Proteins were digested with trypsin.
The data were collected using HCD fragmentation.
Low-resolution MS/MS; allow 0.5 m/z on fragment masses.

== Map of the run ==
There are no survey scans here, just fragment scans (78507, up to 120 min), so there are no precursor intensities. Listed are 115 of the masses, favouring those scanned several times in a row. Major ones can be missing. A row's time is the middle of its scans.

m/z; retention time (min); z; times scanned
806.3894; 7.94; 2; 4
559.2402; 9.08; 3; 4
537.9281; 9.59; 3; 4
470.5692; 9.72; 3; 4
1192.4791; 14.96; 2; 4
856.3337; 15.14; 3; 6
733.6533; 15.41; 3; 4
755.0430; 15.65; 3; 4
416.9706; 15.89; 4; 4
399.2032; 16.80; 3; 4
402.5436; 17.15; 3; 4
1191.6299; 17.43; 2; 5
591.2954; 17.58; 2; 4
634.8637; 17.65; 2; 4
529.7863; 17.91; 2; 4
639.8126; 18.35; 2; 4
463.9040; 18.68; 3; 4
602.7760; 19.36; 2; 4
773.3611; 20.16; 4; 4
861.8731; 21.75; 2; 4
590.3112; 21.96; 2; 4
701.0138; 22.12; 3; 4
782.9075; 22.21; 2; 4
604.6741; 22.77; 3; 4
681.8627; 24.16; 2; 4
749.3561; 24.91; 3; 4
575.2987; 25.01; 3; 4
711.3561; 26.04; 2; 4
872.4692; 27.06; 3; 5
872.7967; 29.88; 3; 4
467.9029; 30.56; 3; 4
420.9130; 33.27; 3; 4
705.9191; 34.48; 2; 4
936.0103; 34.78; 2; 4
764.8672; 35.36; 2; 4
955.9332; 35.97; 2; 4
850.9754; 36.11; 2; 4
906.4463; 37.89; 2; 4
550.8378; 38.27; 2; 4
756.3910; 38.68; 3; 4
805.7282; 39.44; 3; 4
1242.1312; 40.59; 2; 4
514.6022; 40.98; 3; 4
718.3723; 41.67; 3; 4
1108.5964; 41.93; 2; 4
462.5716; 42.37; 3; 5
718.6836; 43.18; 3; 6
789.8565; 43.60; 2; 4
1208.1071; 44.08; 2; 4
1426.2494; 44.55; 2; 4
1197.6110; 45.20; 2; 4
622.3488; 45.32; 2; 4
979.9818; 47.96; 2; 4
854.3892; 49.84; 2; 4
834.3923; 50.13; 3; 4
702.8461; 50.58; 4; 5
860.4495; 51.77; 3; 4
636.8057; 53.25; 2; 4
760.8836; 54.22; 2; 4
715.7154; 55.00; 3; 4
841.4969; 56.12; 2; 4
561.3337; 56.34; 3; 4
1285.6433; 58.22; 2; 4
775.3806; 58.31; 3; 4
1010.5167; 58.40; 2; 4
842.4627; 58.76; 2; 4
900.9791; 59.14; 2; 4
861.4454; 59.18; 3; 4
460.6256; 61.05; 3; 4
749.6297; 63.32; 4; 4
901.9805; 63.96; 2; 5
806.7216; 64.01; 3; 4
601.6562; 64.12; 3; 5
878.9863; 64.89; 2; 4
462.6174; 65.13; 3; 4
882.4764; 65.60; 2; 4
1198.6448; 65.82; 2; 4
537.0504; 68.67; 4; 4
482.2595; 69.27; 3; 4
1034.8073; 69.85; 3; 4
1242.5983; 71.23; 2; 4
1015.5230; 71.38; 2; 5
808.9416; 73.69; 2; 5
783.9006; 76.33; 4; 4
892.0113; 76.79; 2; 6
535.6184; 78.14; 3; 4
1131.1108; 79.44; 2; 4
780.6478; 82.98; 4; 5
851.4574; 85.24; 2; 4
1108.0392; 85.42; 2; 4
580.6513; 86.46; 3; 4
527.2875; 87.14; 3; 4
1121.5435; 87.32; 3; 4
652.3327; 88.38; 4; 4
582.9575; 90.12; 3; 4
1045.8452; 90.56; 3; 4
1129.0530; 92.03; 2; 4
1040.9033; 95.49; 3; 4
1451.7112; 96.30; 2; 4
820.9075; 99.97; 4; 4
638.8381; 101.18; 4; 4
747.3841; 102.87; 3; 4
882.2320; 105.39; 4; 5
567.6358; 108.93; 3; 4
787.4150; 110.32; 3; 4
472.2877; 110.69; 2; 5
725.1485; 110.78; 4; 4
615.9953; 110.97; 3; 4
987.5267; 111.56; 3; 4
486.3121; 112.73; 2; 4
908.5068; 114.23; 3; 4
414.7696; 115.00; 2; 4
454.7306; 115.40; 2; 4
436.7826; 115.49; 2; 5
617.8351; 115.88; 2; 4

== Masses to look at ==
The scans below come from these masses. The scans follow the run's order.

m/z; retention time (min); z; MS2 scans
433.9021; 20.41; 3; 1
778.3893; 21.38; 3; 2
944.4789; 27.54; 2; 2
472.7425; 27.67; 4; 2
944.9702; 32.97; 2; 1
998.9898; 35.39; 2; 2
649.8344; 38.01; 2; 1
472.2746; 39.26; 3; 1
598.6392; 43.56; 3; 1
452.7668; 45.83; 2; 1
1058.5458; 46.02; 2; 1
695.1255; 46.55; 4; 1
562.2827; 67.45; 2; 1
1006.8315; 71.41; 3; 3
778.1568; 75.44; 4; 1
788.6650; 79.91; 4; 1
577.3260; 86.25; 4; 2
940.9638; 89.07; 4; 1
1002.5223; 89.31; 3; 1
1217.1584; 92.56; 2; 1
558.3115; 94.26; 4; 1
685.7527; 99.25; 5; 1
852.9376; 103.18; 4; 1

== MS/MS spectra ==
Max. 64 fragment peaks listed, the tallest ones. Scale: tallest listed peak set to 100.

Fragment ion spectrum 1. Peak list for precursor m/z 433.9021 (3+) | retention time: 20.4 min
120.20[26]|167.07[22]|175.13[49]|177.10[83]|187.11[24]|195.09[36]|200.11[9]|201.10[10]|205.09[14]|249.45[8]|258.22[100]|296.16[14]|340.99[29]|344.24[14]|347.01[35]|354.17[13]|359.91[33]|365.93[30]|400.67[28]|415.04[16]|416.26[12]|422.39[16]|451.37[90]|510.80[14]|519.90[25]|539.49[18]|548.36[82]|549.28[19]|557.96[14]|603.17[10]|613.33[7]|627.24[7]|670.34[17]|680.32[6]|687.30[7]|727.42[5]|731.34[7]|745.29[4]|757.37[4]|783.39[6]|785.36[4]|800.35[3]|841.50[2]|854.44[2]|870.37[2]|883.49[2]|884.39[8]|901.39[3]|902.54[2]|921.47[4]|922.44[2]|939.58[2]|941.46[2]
Best candidate: GFGHTLGN[+0.9840]ALRR [90%]
Fragment assignments: 120.20 = Imm-F, 175.13 = y_1, 177.10 = a_2, 187.11 = b_2-H2O, 200.11 = b_4++, 205.09 = b_2, 258.22 = y_4++, 344.24 = y_6++, 347.01 = y_9+++, 365.93 = y_10+++, 400.67 = y_7++, 415.04 = y_11+++, 451.37 = y_8++, 510.80 = y_9-H2O++, 519.90 = y_9++, 539.49 = y_10-H2O++, 548.36 = y_10++, 670.34 = b_7, 687.30 = y_6, 783.39 = y_7-NH3, 785.36 = b_8, 800.35 = y_7, 883.49 = y_8-H2O, 901.39 = y_8, 902.54 = y_8 M+1

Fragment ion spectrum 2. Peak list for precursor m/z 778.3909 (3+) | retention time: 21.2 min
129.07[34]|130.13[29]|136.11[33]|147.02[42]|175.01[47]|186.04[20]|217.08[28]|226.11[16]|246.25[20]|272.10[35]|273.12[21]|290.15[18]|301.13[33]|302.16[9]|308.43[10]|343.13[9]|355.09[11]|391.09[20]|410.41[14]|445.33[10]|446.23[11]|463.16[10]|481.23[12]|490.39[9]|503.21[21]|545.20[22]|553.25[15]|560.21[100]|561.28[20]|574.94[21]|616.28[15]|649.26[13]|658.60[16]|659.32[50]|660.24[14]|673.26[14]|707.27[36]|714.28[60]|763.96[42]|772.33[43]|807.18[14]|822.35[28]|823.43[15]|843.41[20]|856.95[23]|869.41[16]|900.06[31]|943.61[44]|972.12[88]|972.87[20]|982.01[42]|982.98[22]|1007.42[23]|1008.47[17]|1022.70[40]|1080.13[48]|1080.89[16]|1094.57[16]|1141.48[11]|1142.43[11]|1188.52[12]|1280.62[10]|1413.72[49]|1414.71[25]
Best candidate: SSDTGSSNALPKESENAIIREK [99%]
Fragment assignments: 129.07 = y_1-H2O, 147.02 = y_1, 175.01 = b_2, 272.10 = b_3-H2O, 290.15 = b_3, 391.09 = b_4, 545.20 = y_4, 659.32 = y_11++, 707.27 = y_12++, 763.96 = y_13++, 772.33 = parent-H2O+++, 807.18 = b_9, 843.41 = y_7, 856.95 = y_15++, 900.06 = y_16++, 943.61 = y_17++, 972.12 = y_18++, 1022.70 = y_19++, 1080.13 = y_20++, 1188.52 = y_10, 1413.72 = y_12, 1414.71 = y_12 M+1

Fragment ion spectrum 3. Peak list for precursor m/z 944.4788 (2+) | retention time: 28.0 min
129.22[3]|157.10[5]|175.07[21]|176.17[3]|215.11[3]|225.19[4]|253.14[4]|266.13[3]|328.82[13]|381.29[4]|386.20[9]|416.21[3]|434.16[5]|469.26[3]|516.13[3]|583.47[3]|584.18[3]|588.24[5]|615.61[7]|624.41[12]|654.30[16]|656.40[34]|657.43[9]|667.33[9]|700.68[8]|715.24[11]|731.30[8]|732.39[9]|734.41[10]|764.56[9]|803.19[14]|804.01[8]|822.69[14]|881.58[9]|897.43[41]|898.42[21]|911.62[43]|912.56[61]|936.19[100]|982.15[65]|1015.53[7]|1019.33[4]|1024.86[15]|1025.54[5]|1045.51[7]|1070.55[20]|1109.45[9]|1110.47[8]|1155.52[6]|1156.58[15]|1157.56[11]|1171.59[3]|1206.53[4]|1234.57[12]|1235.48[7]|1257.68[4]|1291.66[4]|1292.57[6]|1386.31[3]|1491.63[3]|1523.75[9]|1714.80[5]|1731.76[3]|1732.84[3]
Best candidate: RIQYAFPDNEGHVSVR [99%]
Fragment assignments: 129.22 = a_1, 157.10 = y_1-H2O, 175.07 = y_1, 253.14 = b_2-NH3, 381.29 = b_3-NH3, 654.30 = y_6, 764.56 = b_13++, 897.43 = y_8, 898.42 = y_8 M+1, 1109.45 = y_10, 1206.53 = a_10, 1234.57 = b_10, 1235.48 = b_10 M+1, 1291.66 = b_11, 1714.80 = y_15-NH3, 1731.76 = y_15, 1732.84 = y_15 M+1

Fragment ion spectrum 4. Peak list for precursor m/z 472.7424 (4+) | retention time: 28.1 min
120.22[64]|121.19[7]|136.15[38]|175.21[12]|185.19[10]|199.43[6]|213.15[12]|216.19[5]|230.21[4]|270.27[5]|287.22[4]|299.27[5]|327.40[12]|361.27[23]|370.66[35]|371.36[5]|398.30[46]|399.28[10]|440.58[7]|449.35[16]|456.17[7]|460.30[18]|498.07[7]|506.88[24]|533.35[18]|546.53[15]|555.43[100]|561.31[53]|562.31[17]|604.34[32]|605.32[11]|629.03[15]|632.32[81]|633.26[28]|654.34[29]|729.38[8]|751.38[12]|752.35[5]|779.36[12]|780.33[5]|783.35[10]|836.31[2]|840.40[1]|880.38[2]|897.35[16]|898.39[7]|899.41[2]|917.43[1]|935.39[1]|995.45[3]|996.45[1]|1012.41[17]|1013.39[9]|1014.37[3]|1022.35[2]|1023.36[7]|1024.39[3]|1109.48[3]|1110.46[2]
The same neutral mass as scan 3, at another charge and at about the same time. Recurring here: scan 3's y_1, y_6, y_8 and y_10.
Best candidate: RIQYAFPDNEGHVSVR [99%]
Fragment assignments: 120.22 = Imm-F, 136.15 = Imm-Y, 175.21 = y_1, 270.27 = b_2, 299.27 = y_5++, 361.27 = y_3, 370.66 = y_10+++, 398.30 = b_3, 399.28 = b_3 M+1, 449.35 = y_8++, 460.30 = y_4, 506.88 = y_9++, 546.53 = y_10-H2O++, 555.43 = y_10++, 561.31 = b_4, 562.31 = b_4 M+1, 604.34 = a_5, 629.03 = y_11++, 632.32 = b_5, 633.26 = b_5 M+1, 654.34 = y_6, 751.38 = a_6, 779.36 = b_6, 780.33 = b_6 M+1, 783.35 = y_7, 897.35 = y_8, 898.39 = y_8 M+1, 995.45 = y_9-NH3, 996.45 = y_9-NH3 M+1, 1012.41 = y_9, 1013.39 = y_9 M+1, 1109.48 = y_10, 1110.46 = y_10 M+1

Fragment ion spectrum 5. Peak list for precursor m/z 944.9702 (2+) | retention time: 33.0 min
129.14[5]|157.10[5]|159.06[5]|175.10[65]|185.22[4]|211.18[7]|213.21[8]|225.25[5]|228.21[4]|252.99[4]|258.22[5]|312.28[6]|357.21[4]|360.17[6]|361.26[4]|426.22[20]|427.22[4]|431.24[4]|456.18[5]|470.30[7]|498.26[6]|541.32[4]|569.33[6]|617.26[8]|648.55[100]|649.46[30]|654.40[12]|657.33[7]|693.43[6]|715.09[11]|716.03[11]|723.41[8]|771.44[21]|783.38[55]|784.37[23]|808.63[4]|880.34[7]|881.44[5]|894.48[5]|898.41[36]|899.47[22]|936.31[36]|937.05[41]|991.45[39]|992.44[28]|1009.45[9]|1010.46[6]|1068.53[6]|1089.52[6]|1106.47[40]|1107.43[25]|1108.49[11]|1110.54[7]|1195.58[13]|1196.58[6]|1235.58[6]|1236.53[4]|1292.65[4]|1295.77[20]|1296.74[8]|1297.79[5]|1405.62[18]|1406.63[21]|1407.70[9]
Relative to scan 4, the neutral mass is about 0.99 Da heavier. Recurring here: that scan's y_1, y_6 and y_7.
Best candidate: RIQYAFPDN[+0.9840]EGHVSVR [99%]
Fragment assignments: 129.14 = a_1, 157.10 = y_1-H2O, 175.10 = y_1, 252.99 = b_2-NH3, 654.40 = y_6, 783.38 = y_7, 784.37 = y_7 M+1, 880.34 = y_8-H2O, 898.41 = y_8, 899.47 = y_8 M+1, 936.31 = parent-H2O++, 991.45 = b_8, 992.44 = b_8 M+1, 1089.52 = b_9-NH3, 1106.47 = b_9, 1107.43 = b_9 M+1, 1110.54 = y_10, 1235.58 = b_10, 1236.53 = b_10 M+1, 1292.65 = b_11

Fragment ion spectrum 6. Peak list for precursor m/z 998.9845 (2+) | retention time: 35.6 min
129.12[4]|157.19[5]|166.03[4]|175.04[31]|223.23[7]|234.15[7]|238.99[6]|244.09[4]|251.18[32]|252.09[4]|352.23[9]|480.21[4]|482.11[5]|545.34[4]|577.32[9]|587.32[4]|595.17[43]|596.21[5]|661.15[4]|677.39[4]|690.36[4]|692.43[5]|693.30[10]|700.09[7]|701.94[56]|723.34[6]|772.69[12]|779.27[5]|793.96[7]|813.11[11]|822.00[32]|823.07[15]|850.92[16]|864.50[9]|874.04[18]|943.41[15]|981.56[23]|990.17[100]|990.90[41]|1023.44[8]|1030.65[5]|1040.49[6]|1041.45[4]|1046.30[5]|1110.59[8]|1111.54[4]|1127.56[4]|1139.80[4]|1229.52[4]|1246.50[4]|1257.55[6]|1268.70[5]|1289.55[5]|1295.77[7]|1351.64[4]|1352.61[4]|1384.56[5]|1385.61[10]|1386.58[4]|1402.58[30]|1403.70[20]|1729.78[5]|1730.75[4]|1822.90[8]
Best candidate: LHTQDQFSPFSFSSGRR [99%]
Fragment assignments: 175.04 = y_1, 223.23 = a_2, 251.18 = b_2, 352.23 = b_3, 480.21 = b_4, 545.34 = y_5-NH3, 577.32 = b_5-H2O, 595.17 = b_5, 596.21 = b_5 M+1, 692.43 = y_6-NH3, 693.30 = y_12-H2O++ or y_12-NH3++, 701.94 = y_12++, 723.34 = b_6, 779.27 = y_7-NH3, 874.04 = y_15++, 943.41 = y_8, 990.17 = parent-H2O++, 990.90 = parent-NH3++, 1023.44 = y_9-NH3, 1040.49 = y_9, 1041.45 = y_9 M+1, 1110.59 = y_10-NH3, 1111.54 = y_10-NH3 M+1, 1127.56 = y_10, 1257.55 = y_11-NH3, 1384.56 = y_12-H2O, 1385.61 = y_12-NH3, 1386.58 = y_12-NH3 M+1, 1402.58 = y_12, 1403.70 = y_12 M+1, 1729.78 = y_15-NH3, 1730.75 = y_15-NH3 M+1, 1822.90 = b_16

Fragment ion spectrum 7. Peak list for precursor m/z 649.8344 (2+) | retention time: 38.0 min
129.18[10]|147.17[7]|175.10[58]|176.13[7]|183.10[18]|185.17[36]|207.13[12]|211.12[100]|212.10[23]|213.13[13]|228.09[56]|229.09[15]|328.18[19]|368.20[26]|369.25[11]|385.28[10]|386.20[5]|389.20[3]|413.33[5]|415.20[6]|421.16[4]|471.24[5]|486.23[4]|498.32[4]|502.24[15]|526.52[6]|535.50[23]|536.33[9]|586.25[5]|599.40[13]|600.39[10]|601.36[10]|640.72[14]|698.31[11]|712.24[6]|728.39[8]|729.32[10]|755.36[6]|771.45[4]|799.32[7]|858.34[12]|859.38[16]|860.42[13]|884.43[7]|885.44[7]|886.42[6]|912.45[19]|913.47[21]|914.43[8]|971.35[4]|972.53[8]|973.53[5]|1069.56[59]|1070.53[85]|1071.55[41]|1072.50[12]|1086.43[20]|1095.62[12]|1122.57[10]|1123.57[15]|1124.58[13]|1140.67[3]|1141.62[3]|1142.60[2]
Best candidate: LVDIEQVSSTHA [99%]
Fragment assignments: 185.17 = a_2, 213.13 = b_2, 328.18 = y_3 or b_3, 413.33 = a_4, 415.20 = y_4, 486.23 = y_9++, 502.24 = y_5, 601.36 = y_6, 640.72 = parent-H2O++, 698.31 = b_6, 712.24 = y_7-NH3, 729.32 = y_7, 858.34 = y_8, 884.43 = b_8, 1086.43 = y_10

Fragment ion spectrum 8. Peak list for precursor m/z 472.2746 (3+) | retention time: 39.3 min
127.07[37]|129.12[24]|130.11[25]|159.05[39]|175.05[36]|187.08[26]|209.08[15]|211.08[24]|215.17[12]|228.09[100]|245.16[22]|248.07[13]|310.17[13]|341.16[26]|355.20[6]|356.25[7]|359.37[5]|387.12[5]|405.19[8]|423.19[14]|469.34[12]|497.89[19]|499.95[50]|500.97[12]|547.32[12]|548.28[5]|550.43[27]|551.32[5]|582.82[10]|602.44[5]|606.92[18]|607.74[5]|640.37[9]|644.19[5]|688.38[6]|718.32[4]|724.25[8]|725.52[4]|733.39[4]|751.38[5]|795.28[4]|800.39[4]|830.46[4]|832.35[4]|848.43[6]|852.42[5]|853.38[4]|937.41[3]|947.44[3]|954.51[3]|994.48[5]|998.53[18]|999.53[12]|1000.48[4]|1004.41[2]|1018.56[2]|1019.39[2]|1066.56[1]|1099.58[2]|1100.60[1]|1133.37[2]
Best candidate: AMITPALREALTK [99%]
Fragment assignments: 129.12 = y_1-H2O, 130.11 = y_1-NH3, 159.05 = b_3++, 175.05 = a_2, 209.08 = b_4++, 248.07 = y_2, 359.37 = y_6++, 405.19 = y_11+++, 499.95 = y_9++, 550.43 = y_10++, 606.92 = y_11++, 830.46 = y_7, 998.53 = y_9, 999.53 = y_9 M+1, 1099.58 = y_10, 1100.60 = y_10 M+1

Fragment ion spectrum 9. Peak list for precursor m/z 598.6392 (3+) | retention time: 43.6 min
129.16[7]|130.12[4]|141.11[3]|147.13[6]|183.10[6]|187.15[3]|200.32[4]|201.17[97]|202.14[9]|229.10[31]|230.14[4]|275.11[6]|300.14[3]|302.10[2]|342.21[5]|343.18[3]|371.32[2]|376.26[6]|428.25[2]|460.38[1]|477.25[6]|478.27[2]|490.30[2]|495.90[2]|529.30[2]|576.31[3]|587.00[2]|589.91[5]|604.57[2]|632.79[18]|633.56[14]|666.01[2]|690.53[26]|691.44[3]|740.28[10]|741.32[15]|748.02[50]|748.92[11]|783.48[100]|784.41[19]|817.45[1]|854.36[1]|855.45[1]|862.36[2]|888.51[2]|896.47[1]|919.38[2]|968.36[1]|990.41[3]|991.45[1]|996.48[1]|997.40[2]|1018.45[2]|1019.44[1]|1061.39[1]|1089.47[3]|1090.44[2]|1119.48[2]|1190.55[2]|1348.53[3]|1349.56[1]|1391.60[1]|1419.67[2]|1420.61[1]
Best candidate: DLAN[+0.9840]DGYRAIQVTTGAK [85%]
Fragment assignments: 147.13 = y_1, 201.17 = a_2, 229.10 = b_2, 275.11 = y_3, 300.14 = b_3, 376.26 = y_4, 477.25 = y_5, 478.27 = y_5 M+1, 576.31 = y_6, 632.79 = y_12++, 690.53 = y_13++, 748.02 = y_14++, 783.48 = y_15++, 817.45 = y_8, 888.51 = y_9

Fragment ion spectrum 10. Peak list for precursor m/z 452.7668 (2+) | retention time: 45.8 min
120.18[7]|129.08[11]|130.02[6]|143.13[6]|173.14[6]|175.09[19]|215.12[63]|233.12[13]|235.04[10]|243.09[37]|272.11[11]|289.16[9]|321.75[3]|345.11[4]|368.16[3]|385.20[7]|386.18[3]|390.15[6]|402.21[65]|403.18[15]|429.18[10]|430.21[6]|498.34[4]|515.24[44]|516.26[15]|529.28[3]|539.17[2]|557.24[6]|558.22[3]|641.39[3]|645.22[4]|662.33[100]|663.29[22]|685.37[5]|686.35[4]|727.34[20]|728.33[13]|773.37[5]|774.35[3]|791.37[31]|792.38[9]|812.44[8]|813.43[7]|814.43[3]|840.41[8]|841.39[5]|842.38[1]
Best candidate: LEFIINR [98%]
Fragment assignments: 120.18 = Imm-F, 175.09 = y_1, 215.12 = a_2, 243.09 = b_2, 272.11 = y_2-NH3, 289.16 = y_2, 385.20 = y_3-NH3, 390.15 = b_3, 402.21 = y_3, 403.18 = y_3 M+1, 498.34 = y_4-NH3, 515.24 = y_4, 516.26 = y_4 M+1, 662.33 = y_5, 663.29 = y_5 M+1, 773.37 = y_6-H2O, 791.37 = y_6, 792.38 = y_6 M+1

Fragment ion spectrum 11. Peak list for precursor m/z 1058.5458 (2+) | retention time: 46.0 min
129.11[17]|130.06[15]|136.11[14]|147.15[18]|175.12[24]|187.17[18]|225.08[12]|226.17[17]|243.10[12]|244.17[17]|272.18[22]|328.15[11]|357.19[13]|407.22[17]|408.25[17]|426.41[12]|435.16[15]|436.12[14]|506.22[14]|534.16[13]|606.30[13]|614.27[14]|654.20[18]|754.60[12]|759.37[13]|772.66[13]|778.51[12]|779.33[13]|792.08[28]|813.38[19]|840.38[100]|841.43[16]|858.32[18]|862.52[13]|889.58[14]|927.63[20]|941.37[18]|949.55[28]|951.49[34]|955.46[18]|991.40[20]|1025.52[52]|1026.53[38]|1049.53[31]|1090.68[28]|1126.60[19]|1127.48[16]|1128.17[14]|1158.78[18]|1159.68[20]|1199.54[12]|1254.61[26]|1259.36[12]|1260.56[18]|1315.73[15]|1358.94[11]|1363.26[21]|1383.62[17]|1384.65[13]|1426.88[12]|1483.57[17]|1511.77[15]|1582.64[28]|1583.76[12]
Best candidate: TLGYVAQEGESEKYSLTLK [99%]
Fragment assignments: 129.11 = y_1-H2O, 136.11 = Imm-Y, 147.15 = y_1, 187.17 = a_2, 243.10 = y_2-NH3, 244.17 = a_3, 272.18 = b_3, 407.22 = a_4, 435.16 = b_4, 506.22 = a_5, 534.16 = b_5, 778.51 = b_14++, 792.08 = y_14++, 862.52 = b_8, 951.49 = y_17++, 1049.53 = parent-H2O++, 1254.61 = y_11, 1383.62 = y_12, 1384.65 = y_12 M+1, 1511.77 = y_13, 1582.64 = y_14, 1583.76 = y_14 M+1

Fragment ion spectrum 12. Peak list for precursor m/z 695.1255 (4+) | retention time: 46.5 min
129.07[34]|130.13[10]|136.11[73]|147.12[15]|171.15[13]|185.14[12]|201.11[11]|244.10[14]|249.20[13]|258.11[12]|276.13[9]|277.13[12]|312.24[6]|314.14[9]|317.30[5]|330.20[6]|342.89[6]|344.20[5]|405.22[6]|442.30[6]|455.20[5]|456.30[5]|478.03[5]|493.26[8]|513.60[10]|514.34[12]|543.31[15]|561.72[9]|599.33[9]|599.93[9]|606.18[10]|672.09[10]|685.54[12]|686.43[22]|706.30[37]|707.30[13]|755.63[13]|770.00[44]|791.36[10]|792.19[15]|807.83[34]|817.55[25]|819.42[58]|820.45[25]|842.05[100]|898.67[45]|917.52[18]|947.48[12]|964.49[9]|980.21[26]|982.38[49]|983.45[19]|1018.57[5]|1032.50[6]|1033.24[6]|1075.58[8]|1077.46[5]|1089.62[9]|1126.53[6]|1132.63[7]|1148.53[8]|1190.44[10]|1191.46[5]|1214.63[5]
Best candidate: RLESGYLYLGSPVKQIRPLSDEEK [99%]
Fragment assignments: 129.07 = a_1 or y_1-H2O, 136.11 = Imm-Y, 147.12 = y_1, 244.10 = b_4++, 258.11 = y_2-H2O, 276.13 = y_2, 405.22 = y_3, 513.60 = y_13+++, 543.31 = b_5, 561.72 = y_15+++, 672.09 = y_11++, 706.30 = b_6, 707.30 = b_6 M+1, 770.00 = y_13++, 819.42 = b_7, 820.45 = b_7 M+1, 842.05 = y_15++, 898.67 = y_16++, 964.49 = b_8-H2O, 980.21 = y_17++, 982.38 = b_8, 983.45 = b_8 M+1, 1190.44 = y_21++, 1214.63 = y_10

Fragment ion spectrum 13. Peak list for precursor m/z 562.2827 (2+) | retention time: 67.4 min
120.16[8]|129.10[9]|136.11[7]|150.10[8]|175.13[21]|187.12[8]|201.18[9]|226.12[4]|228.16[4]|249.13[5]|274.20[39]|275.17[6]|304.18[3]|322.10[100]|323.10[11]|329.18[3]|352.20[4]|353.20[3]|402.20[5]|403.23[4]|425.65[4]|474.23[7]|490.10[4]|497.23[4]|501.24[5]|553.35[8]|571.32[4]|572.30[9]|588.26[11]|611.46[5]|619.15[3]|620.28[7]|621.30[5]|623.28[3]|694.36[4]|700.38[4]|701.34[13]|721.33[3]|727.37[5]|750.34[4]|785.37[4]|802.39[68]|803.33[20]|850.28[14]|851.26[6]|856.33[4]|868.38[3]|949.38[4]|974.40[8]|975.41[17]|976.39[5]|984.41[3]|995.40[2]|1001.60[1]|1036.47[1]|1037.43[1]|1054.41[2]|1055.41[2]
Best candidate: [+43.0058]-MFTINAEVR [60%]
Fragment assignments: 120.16 = Imm-F, 175.13 = y_1, 274.20 = y_2, 304.18 = b_2-H2O, 322.10 = b_2, 403.23 = y_3, 474.23 = y_4, 553.35 = parent-H2O++, 571.32 = y_5-NH3, 588.26 = y_5, 701.34 = y_6, 721.33 = b_6, 785.37 = y_7-NH3, 802.39 = y_7, 803.33 = y_7 M+1, 850.28 = b_7, 851.26 = b_7 M+1

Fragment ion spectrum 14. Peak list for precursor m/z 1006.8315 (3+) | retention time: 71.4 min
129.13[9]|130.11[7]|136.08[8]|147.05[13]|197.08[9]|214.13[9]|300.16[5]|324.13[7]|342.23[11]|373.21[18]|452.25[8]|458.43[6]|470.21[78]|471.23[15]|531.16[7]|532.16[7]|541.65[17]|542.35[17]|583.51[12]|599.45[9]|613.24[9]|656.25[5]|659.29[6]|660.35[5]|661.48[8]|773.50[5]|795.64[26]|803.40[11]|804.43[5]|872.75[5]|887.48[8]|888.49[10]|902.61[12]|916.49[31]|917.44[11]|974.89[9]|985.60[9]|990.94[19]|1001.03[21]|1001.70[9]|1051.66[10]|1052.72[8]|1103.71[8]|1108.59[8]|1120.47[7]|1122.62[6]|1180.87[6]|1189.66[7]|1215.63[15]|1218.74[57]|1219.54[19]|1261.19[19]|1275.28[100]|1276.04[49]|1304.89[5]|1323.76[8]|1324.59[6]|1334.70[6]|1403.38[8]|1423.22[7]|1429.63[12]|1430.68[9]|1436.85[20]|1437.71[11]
Best candidate: GRPITMFIPSDVDNYDDIRTELPPEK [99%]
Fragment assignments: 129.13 = y_1-H2O, 136.08 = Imm-Y, 147.05 = y_1, 197.08 = b_2-NH3, 214.13 = b_2, 373.21 = y_3, 452.25 = y_4-H2O, 470.21 = y_4, 471.23 = y_4 M+1, 583.51 = y_5, 599.45 = y_10++ or b_11-H2O++, 656.25 = b_6, 795.64 = y_13++, 803.40 = b_7, 804.43 = b_7 M+1, 888.49 = a_8, 902.61 = y_15++ or b_16-H2O++, 916.49 = b_8, 917.44 = b_8 M+1, 985.60 = a_9, 1001.03 = parent-H2O+++, 1103.71 = b_19++, 1108.59 = y_19++, 1215.63 = b_11, 1218.74 = b_21++, 1275.28 = b_22++, 1323.76 = b_23++, 1403.38 = y_24++, 1429.63 = b_13, 1430.68 = b_13 M+1, 1436.85 = b_25++

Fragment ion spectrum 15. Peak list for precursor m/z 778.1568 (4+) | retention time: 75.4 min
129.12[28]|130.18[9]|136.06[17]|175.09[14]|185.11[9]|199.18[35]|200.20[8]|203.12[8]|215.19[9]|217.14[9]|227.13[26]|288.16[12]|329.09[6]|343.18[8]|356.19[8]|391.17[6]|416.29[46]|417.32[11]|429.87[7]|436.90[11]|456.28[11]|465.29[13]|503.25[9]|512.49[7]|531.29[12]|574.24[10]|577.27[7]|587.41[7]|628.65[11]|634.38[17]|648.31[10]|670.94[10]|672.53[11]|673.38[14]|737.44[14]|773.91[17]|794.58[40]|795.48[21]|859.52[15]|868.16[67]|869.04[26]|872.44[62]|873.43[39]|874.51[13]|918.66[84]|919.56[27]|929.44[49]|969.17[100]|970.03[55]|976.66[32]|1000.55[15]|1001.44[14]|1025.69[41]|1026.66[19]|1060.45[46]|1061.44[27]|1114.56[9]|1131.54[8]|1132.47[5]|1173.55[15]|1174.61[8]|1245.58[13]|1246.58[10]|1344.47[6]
Best candidate: LLEAKN[+0.9840]STAMLTTFNEVNMKPIMDLRK [90%]
Fragment assignments: 129.12 = y_1-H2O, 199.18 = a_2, 227.13 = b_2, 356.19 = b_3, 416.29 = y_3, 417.32 = y_3 M+1, 429.87 = b_8++, 436.90 = y_7++, 465.29 = b_9++, 531.29 = y_4, 587.41 = b_11++, 737.44 = y_12++, 773.91 = parent-H2O++++, 794.58 = y_13++, 868.16 = y_14++, 872.44 = y_7, 873.43 = y_7 M+1, 918.66 = y_15++, 929.44 = b_9, 969.17 = y_16++, 1000.55 = y_8, 1025.69 = y_17++, 1060.45 = b_10, 1061.44 = b_10 M+1, 1114.56 = y_9-NH3, 1131.54 = y_9, 1132.47 = y_9 M+1, 1173.55 = b_11, 1174.61 = b_11 M+1, 1245.58 = y_10, 1246.58 = y_10 M+1

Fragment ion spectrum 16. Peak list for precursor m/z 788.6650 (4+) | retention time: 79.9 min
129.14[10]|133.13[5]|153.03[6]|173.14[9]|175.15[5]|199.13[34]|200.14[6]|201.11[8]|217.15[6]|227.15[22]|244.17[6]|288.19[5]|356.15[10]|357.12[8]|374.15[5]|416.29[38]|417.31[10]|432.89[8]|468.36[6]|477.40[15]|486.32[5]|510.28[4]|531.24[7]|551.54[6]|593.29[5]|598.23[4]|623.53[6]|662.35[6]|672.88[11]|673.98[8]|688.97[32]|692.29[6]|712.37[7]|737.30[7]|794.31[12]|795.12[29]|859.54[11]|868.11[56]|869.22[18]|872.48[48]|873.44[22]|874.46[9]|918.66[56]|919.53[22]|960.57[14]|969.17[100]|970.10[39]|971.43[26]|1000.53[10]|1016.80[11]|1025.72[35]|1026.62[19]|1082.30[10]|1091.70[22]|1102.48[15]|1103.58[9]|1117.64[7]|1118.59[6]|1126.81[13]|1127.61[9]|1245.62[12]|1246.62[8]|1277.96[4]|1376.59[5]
Best candidate: no peptide assigned

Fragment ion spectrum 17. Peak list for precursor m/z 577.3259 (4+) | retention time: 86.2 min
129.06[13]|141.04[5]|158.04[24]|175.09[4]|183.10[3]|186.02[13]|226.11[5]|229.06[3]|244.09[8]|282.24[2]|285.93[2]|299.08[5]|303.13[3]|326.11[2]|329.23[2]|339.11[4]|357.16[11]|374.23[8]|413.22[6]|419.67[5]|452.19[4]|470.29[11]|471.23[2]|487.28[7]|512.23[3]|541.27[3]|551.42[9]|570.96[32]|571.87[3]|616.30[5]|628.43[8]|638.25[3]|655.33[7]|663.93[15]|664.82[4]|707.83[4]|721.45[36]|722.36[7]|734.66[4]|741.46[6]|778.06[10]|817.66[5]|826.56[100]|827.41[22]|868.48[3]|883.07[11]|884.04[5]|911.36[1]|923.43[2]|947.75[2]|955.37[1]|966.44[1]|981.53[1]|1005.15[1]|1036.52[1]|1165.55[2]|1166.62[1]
Best candidate: NALDKIPLDADLRAAIELAQR [99%]
Fragment assignments: 158.04 = a_2 or y_1-NH3, 175.09 = y_1, 186.02 = b_2, 244.09 = y_4++, 299.08 = b_3, 303.13 = y_2, 357.16 = y_3-NH3, 374.23 = y_3, 470.29 = y_4-NH3, 471.23 = y_4-NH3 M+1, 487.28 = y_4, 551.42 = y_15+++, 570.96 = y_10++, 616.30 = y_5, 628.43 = y_11++, 638.25 = b_6-NH3, 655.33 = b_6, 663.93 = y_12++, 721.45 = y_13++, 778.06 = y_14++, 826.56 = y_15++, 883.07 = y_16++

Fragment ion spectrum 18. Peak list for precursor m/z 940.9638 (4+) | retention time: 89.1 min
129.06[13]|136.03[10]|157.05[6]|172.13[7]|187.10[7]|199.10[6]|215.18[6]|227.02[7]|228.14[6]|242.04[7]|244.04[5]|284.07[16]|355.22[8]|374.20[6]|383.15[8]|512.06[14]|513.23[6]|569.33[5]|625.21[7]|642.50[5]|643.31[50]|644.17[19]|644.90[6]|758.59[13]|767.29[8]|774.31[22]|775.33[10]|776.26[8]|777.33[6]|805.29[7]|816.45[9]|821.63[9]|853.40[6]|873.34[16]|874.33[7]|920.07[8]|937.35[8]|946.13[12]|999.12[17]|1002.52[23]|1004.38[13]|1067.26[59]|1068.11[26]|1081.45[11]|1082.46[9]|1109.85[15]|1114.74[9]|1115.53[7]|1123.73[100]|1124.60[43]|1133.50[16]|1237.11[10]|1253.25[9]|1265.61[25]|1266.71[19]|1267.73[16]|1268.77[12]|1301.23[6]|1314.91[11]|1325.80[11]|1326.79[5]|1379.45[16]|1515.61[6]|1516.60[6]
Best candidate: GYRPQFYFRTTDVTGTIELPEGVEMVMPGDNIK [90%]
Fragment assignments: 129.06 = y_1-H2O, 136.03 = Imm-Y, 242.04 = y_2-H2O, 374.20 = y_3, 643.31 = y_6, 644.17 = y_6 M+1, 758.59 = y_14++, 767.29 = b_12++, 774.31 = y_7, 775.33 = y_7 M+1, 816.45 = b_13++, 873.34 = y_8, 874.33 = y_8 M+1, 937.35 = b_16-NH3++ or b_16-H2O++, 946.13 = b_16++, 1002.52 = b_17++, 1004.38 = y_9, 1067.26 = b_18++, 1114.74 = b_19-H2O++ or y_21++, 1123.73 = b_19++, 1133.50 = y_10, 1237.11 = b_21++, 1265.61 = b_22++, 1314.91 = b_23++, 1379.45 = b_24++

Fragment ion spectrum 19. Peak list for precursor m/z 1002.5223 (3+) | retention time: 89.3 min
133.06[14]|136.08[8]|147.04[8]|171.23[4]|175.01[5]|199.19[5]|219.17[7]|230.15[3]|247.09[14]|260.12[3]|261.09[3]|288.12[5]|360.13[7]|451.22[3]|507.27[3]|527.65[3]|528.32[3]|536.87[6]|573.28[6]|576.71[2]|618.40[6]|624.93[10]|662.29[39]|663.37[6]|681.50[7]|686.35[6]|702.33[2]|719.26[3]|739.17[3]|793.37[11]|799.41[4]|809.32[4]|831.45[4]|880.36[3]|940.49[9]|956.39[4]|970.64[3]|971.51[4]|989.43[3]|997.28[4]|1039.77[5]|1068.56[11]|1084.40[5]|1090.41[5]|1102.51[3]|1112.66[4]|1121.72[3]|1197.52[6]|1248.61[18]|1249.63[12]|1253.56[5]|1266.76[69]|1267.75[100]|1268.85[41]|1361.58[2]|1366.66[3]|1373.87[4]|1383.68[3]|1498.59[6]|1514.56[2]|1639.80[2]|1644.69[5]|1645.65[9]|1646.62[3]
Best candidate: RFQAQSLGTTYIYDIPEMFRQSLIK [99%]
Fragment assignments: 136.08 = Imm-Y, 147.04 = y_1, 260.12 = y_2, 624.93 = y_10++, 681.50 = y_11++, 739.17 = y_12++, 831.45 = b_7, 971.51 = b_9-H2O, 989.43 = b_9, 1090.41 = b_10, 1248.61 = y_10, 1249.63 = y_10 M+1, 1253.56 = b_11, 1361.58 = y_11, 1366.66 = b_12, 1373.87 = b_23++, 1639.80 = y_13, 1644.69 = b_14

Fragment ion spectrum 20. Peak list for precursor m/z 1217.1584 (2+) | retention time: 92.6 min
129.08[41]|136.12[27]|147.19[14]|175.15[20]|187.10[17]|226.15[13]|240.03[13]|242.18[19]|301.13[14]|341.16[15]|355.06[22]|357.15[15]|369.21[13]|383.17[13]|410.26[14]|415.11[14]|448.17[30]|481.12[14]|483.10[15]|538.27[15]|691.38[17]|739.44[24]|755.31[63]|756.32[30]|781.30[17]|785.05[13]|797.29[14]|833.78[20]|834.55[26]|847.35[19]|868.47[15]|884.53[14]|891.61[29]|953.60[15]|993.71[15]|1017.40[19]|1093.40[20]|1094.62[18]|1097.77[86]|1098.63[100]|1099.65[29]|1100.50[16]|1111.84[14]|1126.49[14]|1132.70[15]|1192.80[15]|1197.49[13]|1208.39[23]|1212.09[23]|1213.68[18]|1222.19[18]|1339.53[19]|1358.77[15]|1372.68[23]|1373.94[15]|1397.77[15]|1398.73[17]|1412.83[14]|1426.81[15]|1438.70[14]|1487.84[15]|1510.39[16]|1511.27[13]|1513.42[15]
Best candidate: QILLGPNTGLSGGMPGALPPLPGKM[+15.9949] isolated at M+1 [30%]; else QILLGPNTGLSGGMPGALPPLP[+15.9949]GKM isolated at M+1 [15%]
Same sequence; the site is what is uncertain.
Fragment assignments for the leading candidate: 242.18 = b_2, 355.06 = b_3, 448.17 = y_4, 755.31 = y_7, 756.32 = y_7 M+1, 868.47 = y_8, 1093.40 = y_11, 1208.39 = b_13, 1339.53 = b_14

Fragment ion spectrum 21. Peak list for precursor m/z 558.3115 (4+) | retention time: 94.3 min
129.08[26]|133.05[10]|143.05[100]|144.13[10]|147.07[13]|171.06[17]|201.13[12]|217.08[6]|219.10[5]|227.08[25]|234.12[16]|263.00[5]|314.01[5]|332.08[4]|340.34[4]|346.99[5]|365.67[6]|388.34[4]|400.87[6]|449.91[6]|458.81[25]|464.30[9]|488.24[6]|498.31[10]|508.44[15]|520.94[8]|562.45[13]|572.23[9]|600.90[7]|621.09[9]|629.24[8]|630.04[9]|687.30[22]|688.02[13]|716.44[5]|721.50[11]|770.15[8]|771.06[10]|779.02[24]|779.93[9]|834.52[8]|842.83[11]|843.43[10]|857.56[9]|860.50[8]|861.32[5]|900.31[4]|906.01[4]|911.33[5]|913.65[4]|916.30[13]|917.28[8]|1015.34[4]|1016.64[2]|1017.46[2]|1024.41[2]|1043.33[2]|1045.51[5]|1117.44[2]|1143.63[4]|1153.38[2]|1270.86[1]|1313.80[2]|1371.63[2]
Best candidate: GIFDIKDAINQVADRLNISK [99%]
Fragment assignments: 129.08 = y_1-H2O, 143.05 = a_2, 147.07 = y_1, 171.06 = b_2, 234.12 = y_2, 365.67 = y_6++, 458.81 = y_8++, 508.44 = y_9++, 562.45 = y_15+++, 572.23 = y_10++, 629.24 = y_11++, 721.50 = y_13++, 779.02 = y_14++, 842.83 = y_15++, 860.50 = b_8, 861.32 = b_8 M+1, 916.30 = y_8, 917.28 = y_8 M+1, 1143.63 = y_10

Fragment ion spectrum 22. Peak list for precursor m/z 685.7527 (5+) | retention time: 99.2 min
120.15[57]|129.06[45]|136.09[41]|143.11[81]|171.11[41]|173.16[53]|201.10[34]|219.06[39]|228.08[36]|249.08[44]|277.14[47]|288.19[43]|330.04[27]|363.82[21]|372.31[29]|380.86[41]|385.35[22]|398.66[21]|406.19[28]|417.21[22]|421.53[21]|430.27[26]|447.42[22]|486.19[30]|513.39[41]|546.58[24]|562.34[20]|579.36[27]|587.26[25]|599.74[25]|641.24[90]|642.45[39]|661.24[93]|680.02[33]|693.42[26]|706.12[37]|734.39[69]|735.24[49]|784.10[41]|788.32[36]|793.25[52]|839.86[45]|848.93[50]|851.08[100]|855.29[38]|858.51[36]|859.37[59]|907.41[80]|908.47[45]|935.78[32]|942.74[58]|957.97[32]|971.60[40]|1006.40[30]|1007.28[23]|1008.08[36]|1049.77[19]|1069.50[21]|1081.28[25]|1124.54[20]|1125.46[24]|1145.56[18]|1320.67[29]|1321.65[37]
Best candidate: LRQDQFAFEEFTVLDTVIM[+15.9949]GHKELWEVK [99%]
Fragment assignments: 120.15 = Imm-F, 129.06 = y_1-H2O, 228.08 = y_2-H2O, 430.27 = b_7++, 513.39 = b_4, 641.24 = b_5, 693.42 = y_11++, 788.32 = b_6, 851.08 = y_14++, 859.37 = b_7, 907.41 = y_15++, 1006.40 = b_8, 1007.28 = b_8 M+1, 1081.28 = y_18++, 1125.46 = y_9, 1145.56 = y_19++

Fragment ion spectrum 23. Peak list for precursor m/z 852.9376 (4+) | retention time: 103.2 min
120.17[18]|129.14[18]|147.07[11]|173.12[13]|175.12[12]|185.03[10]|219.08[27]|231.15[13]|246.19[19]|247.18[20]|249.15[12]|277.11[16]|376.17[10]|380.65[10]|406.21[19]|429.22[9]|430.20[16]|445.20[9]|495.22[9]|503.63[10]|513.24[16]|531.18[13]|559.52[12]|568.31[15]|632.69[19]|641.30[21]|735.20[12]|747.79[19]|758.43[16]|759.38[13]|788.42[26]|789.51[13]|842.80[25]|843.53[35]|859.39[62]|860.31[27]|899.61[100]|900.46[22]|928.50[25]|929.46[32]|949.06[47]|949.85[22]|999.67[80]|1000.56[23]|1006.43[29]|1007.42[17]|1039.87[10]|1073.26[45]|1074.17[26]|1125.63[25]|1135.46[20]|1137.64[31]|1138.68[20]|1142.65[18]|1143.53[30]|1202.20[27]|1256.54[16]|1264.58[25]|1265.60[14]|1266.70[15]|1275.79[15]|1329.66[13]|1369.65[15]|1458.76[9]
Against scan 22, the neutral mass is about 16.01 Da lighter. Shared peaks include that scan's b_4, b_5, b_6, b_7, b_7++, b_8 and y_9. Moved by the same mass, divided by the ion's charge: scan 22's y_14++ to 842.80, y_15++ to 899.61, y_18++ to 1073.26, y_19++ to 1137.64.
Best candidate: LRQDQFAFEEFTVLDTVIMGHKELWEVK [99%]
Fragment assignments: 120.17 = Imm-F, 129.14 = y_1-H2O, 147.07 = y_1, 246.19 = y_2, 430.20 = b_7++, 495.22 = b_4-H2O, 513.24 = b_4, 568.31 = b_9++, 641.30 = b_5, 788.42 = b_6, 789.51 = b_6 M+1, 842.80 = y_14++, 859.39 = b_7, 860.31 = b_7 M+1, 899.61 = y_15++, 949.06 = y_16++, 999.67 = y_17++, 1006.43 = b_8, 1007.42 = b_8 M+1, 1073.26 = y_18++, 1125.63 = y_9, 1135.46 = b_9, 1137.64 = y_19++, 1142.65 = b_19++, 1202.20 = y_20++, 1256.54 = y_10, 1264.58 = b_10, 1265.60 = b_10 M+1, 1266.70 = y_21-H2O++, 1275.79 = y_21++, 1369.65 = y_11

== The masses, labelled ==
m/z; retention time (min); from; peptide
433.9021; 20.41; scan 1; GFGHTLGN[+0.9840]ALRR
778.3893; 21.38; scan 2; SSDTGSSNALPKESENAIIREK
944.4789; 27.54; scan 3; RIQYAFPDNEGHVSVR
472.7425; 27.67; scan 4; RIQYAFPDNEGHVSVR
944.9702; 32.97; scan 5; RIQYAFPDN[+0.9840]EGHVSVR
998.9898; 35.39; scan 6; LHTQDQFSPFSFSSGRR
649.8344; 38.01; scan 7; LVDIEQVSSTHA
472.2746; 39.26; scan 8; AMITPALREALTK
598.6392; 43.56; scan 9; DLAN[+0.9840]DGYRAIQVTTGAK
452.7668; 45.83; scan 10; LEFIINR
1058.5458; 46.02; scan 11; TLGYVAQEGESEKYSLTLK
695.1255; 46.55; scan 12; RLESGYLYLGSPVKQIRPLSDEEK
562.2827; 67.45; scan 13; [+43.0058]-MFTINAEVR (uncertain)
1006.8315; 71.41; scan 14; GRPITMFIPSDVDNYDDIRTELPPEK
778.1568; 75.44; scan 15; LLEAKN[+0.9840]STAMLTTFNEVNMKPIMDLRK
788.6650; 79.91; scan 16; unknown
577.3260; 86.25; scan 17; NALDKIPLDADLRAAIELAQR
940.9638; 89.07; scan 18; GYRPQFYFRTTDVTGTIELPEGVEMVMPGDNIK
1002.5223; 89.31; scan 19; RFQAQSLGTTYIYDIPEMFRQSLIK
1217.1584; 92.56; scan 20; QILLGPNTGLSGGMPGALPPLPGKM[+15.9949] isolated at M+1 (only a guess)
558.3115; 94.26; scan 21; GIFDIKDAINQVADRLNISK
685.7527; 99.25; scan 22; LRQDQFAFEEFTVLDTVIM[+15.9949]GHKELWEVK
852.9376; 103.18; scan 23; LRQDQFAFEEFTVLDTVIMGHKELWEVK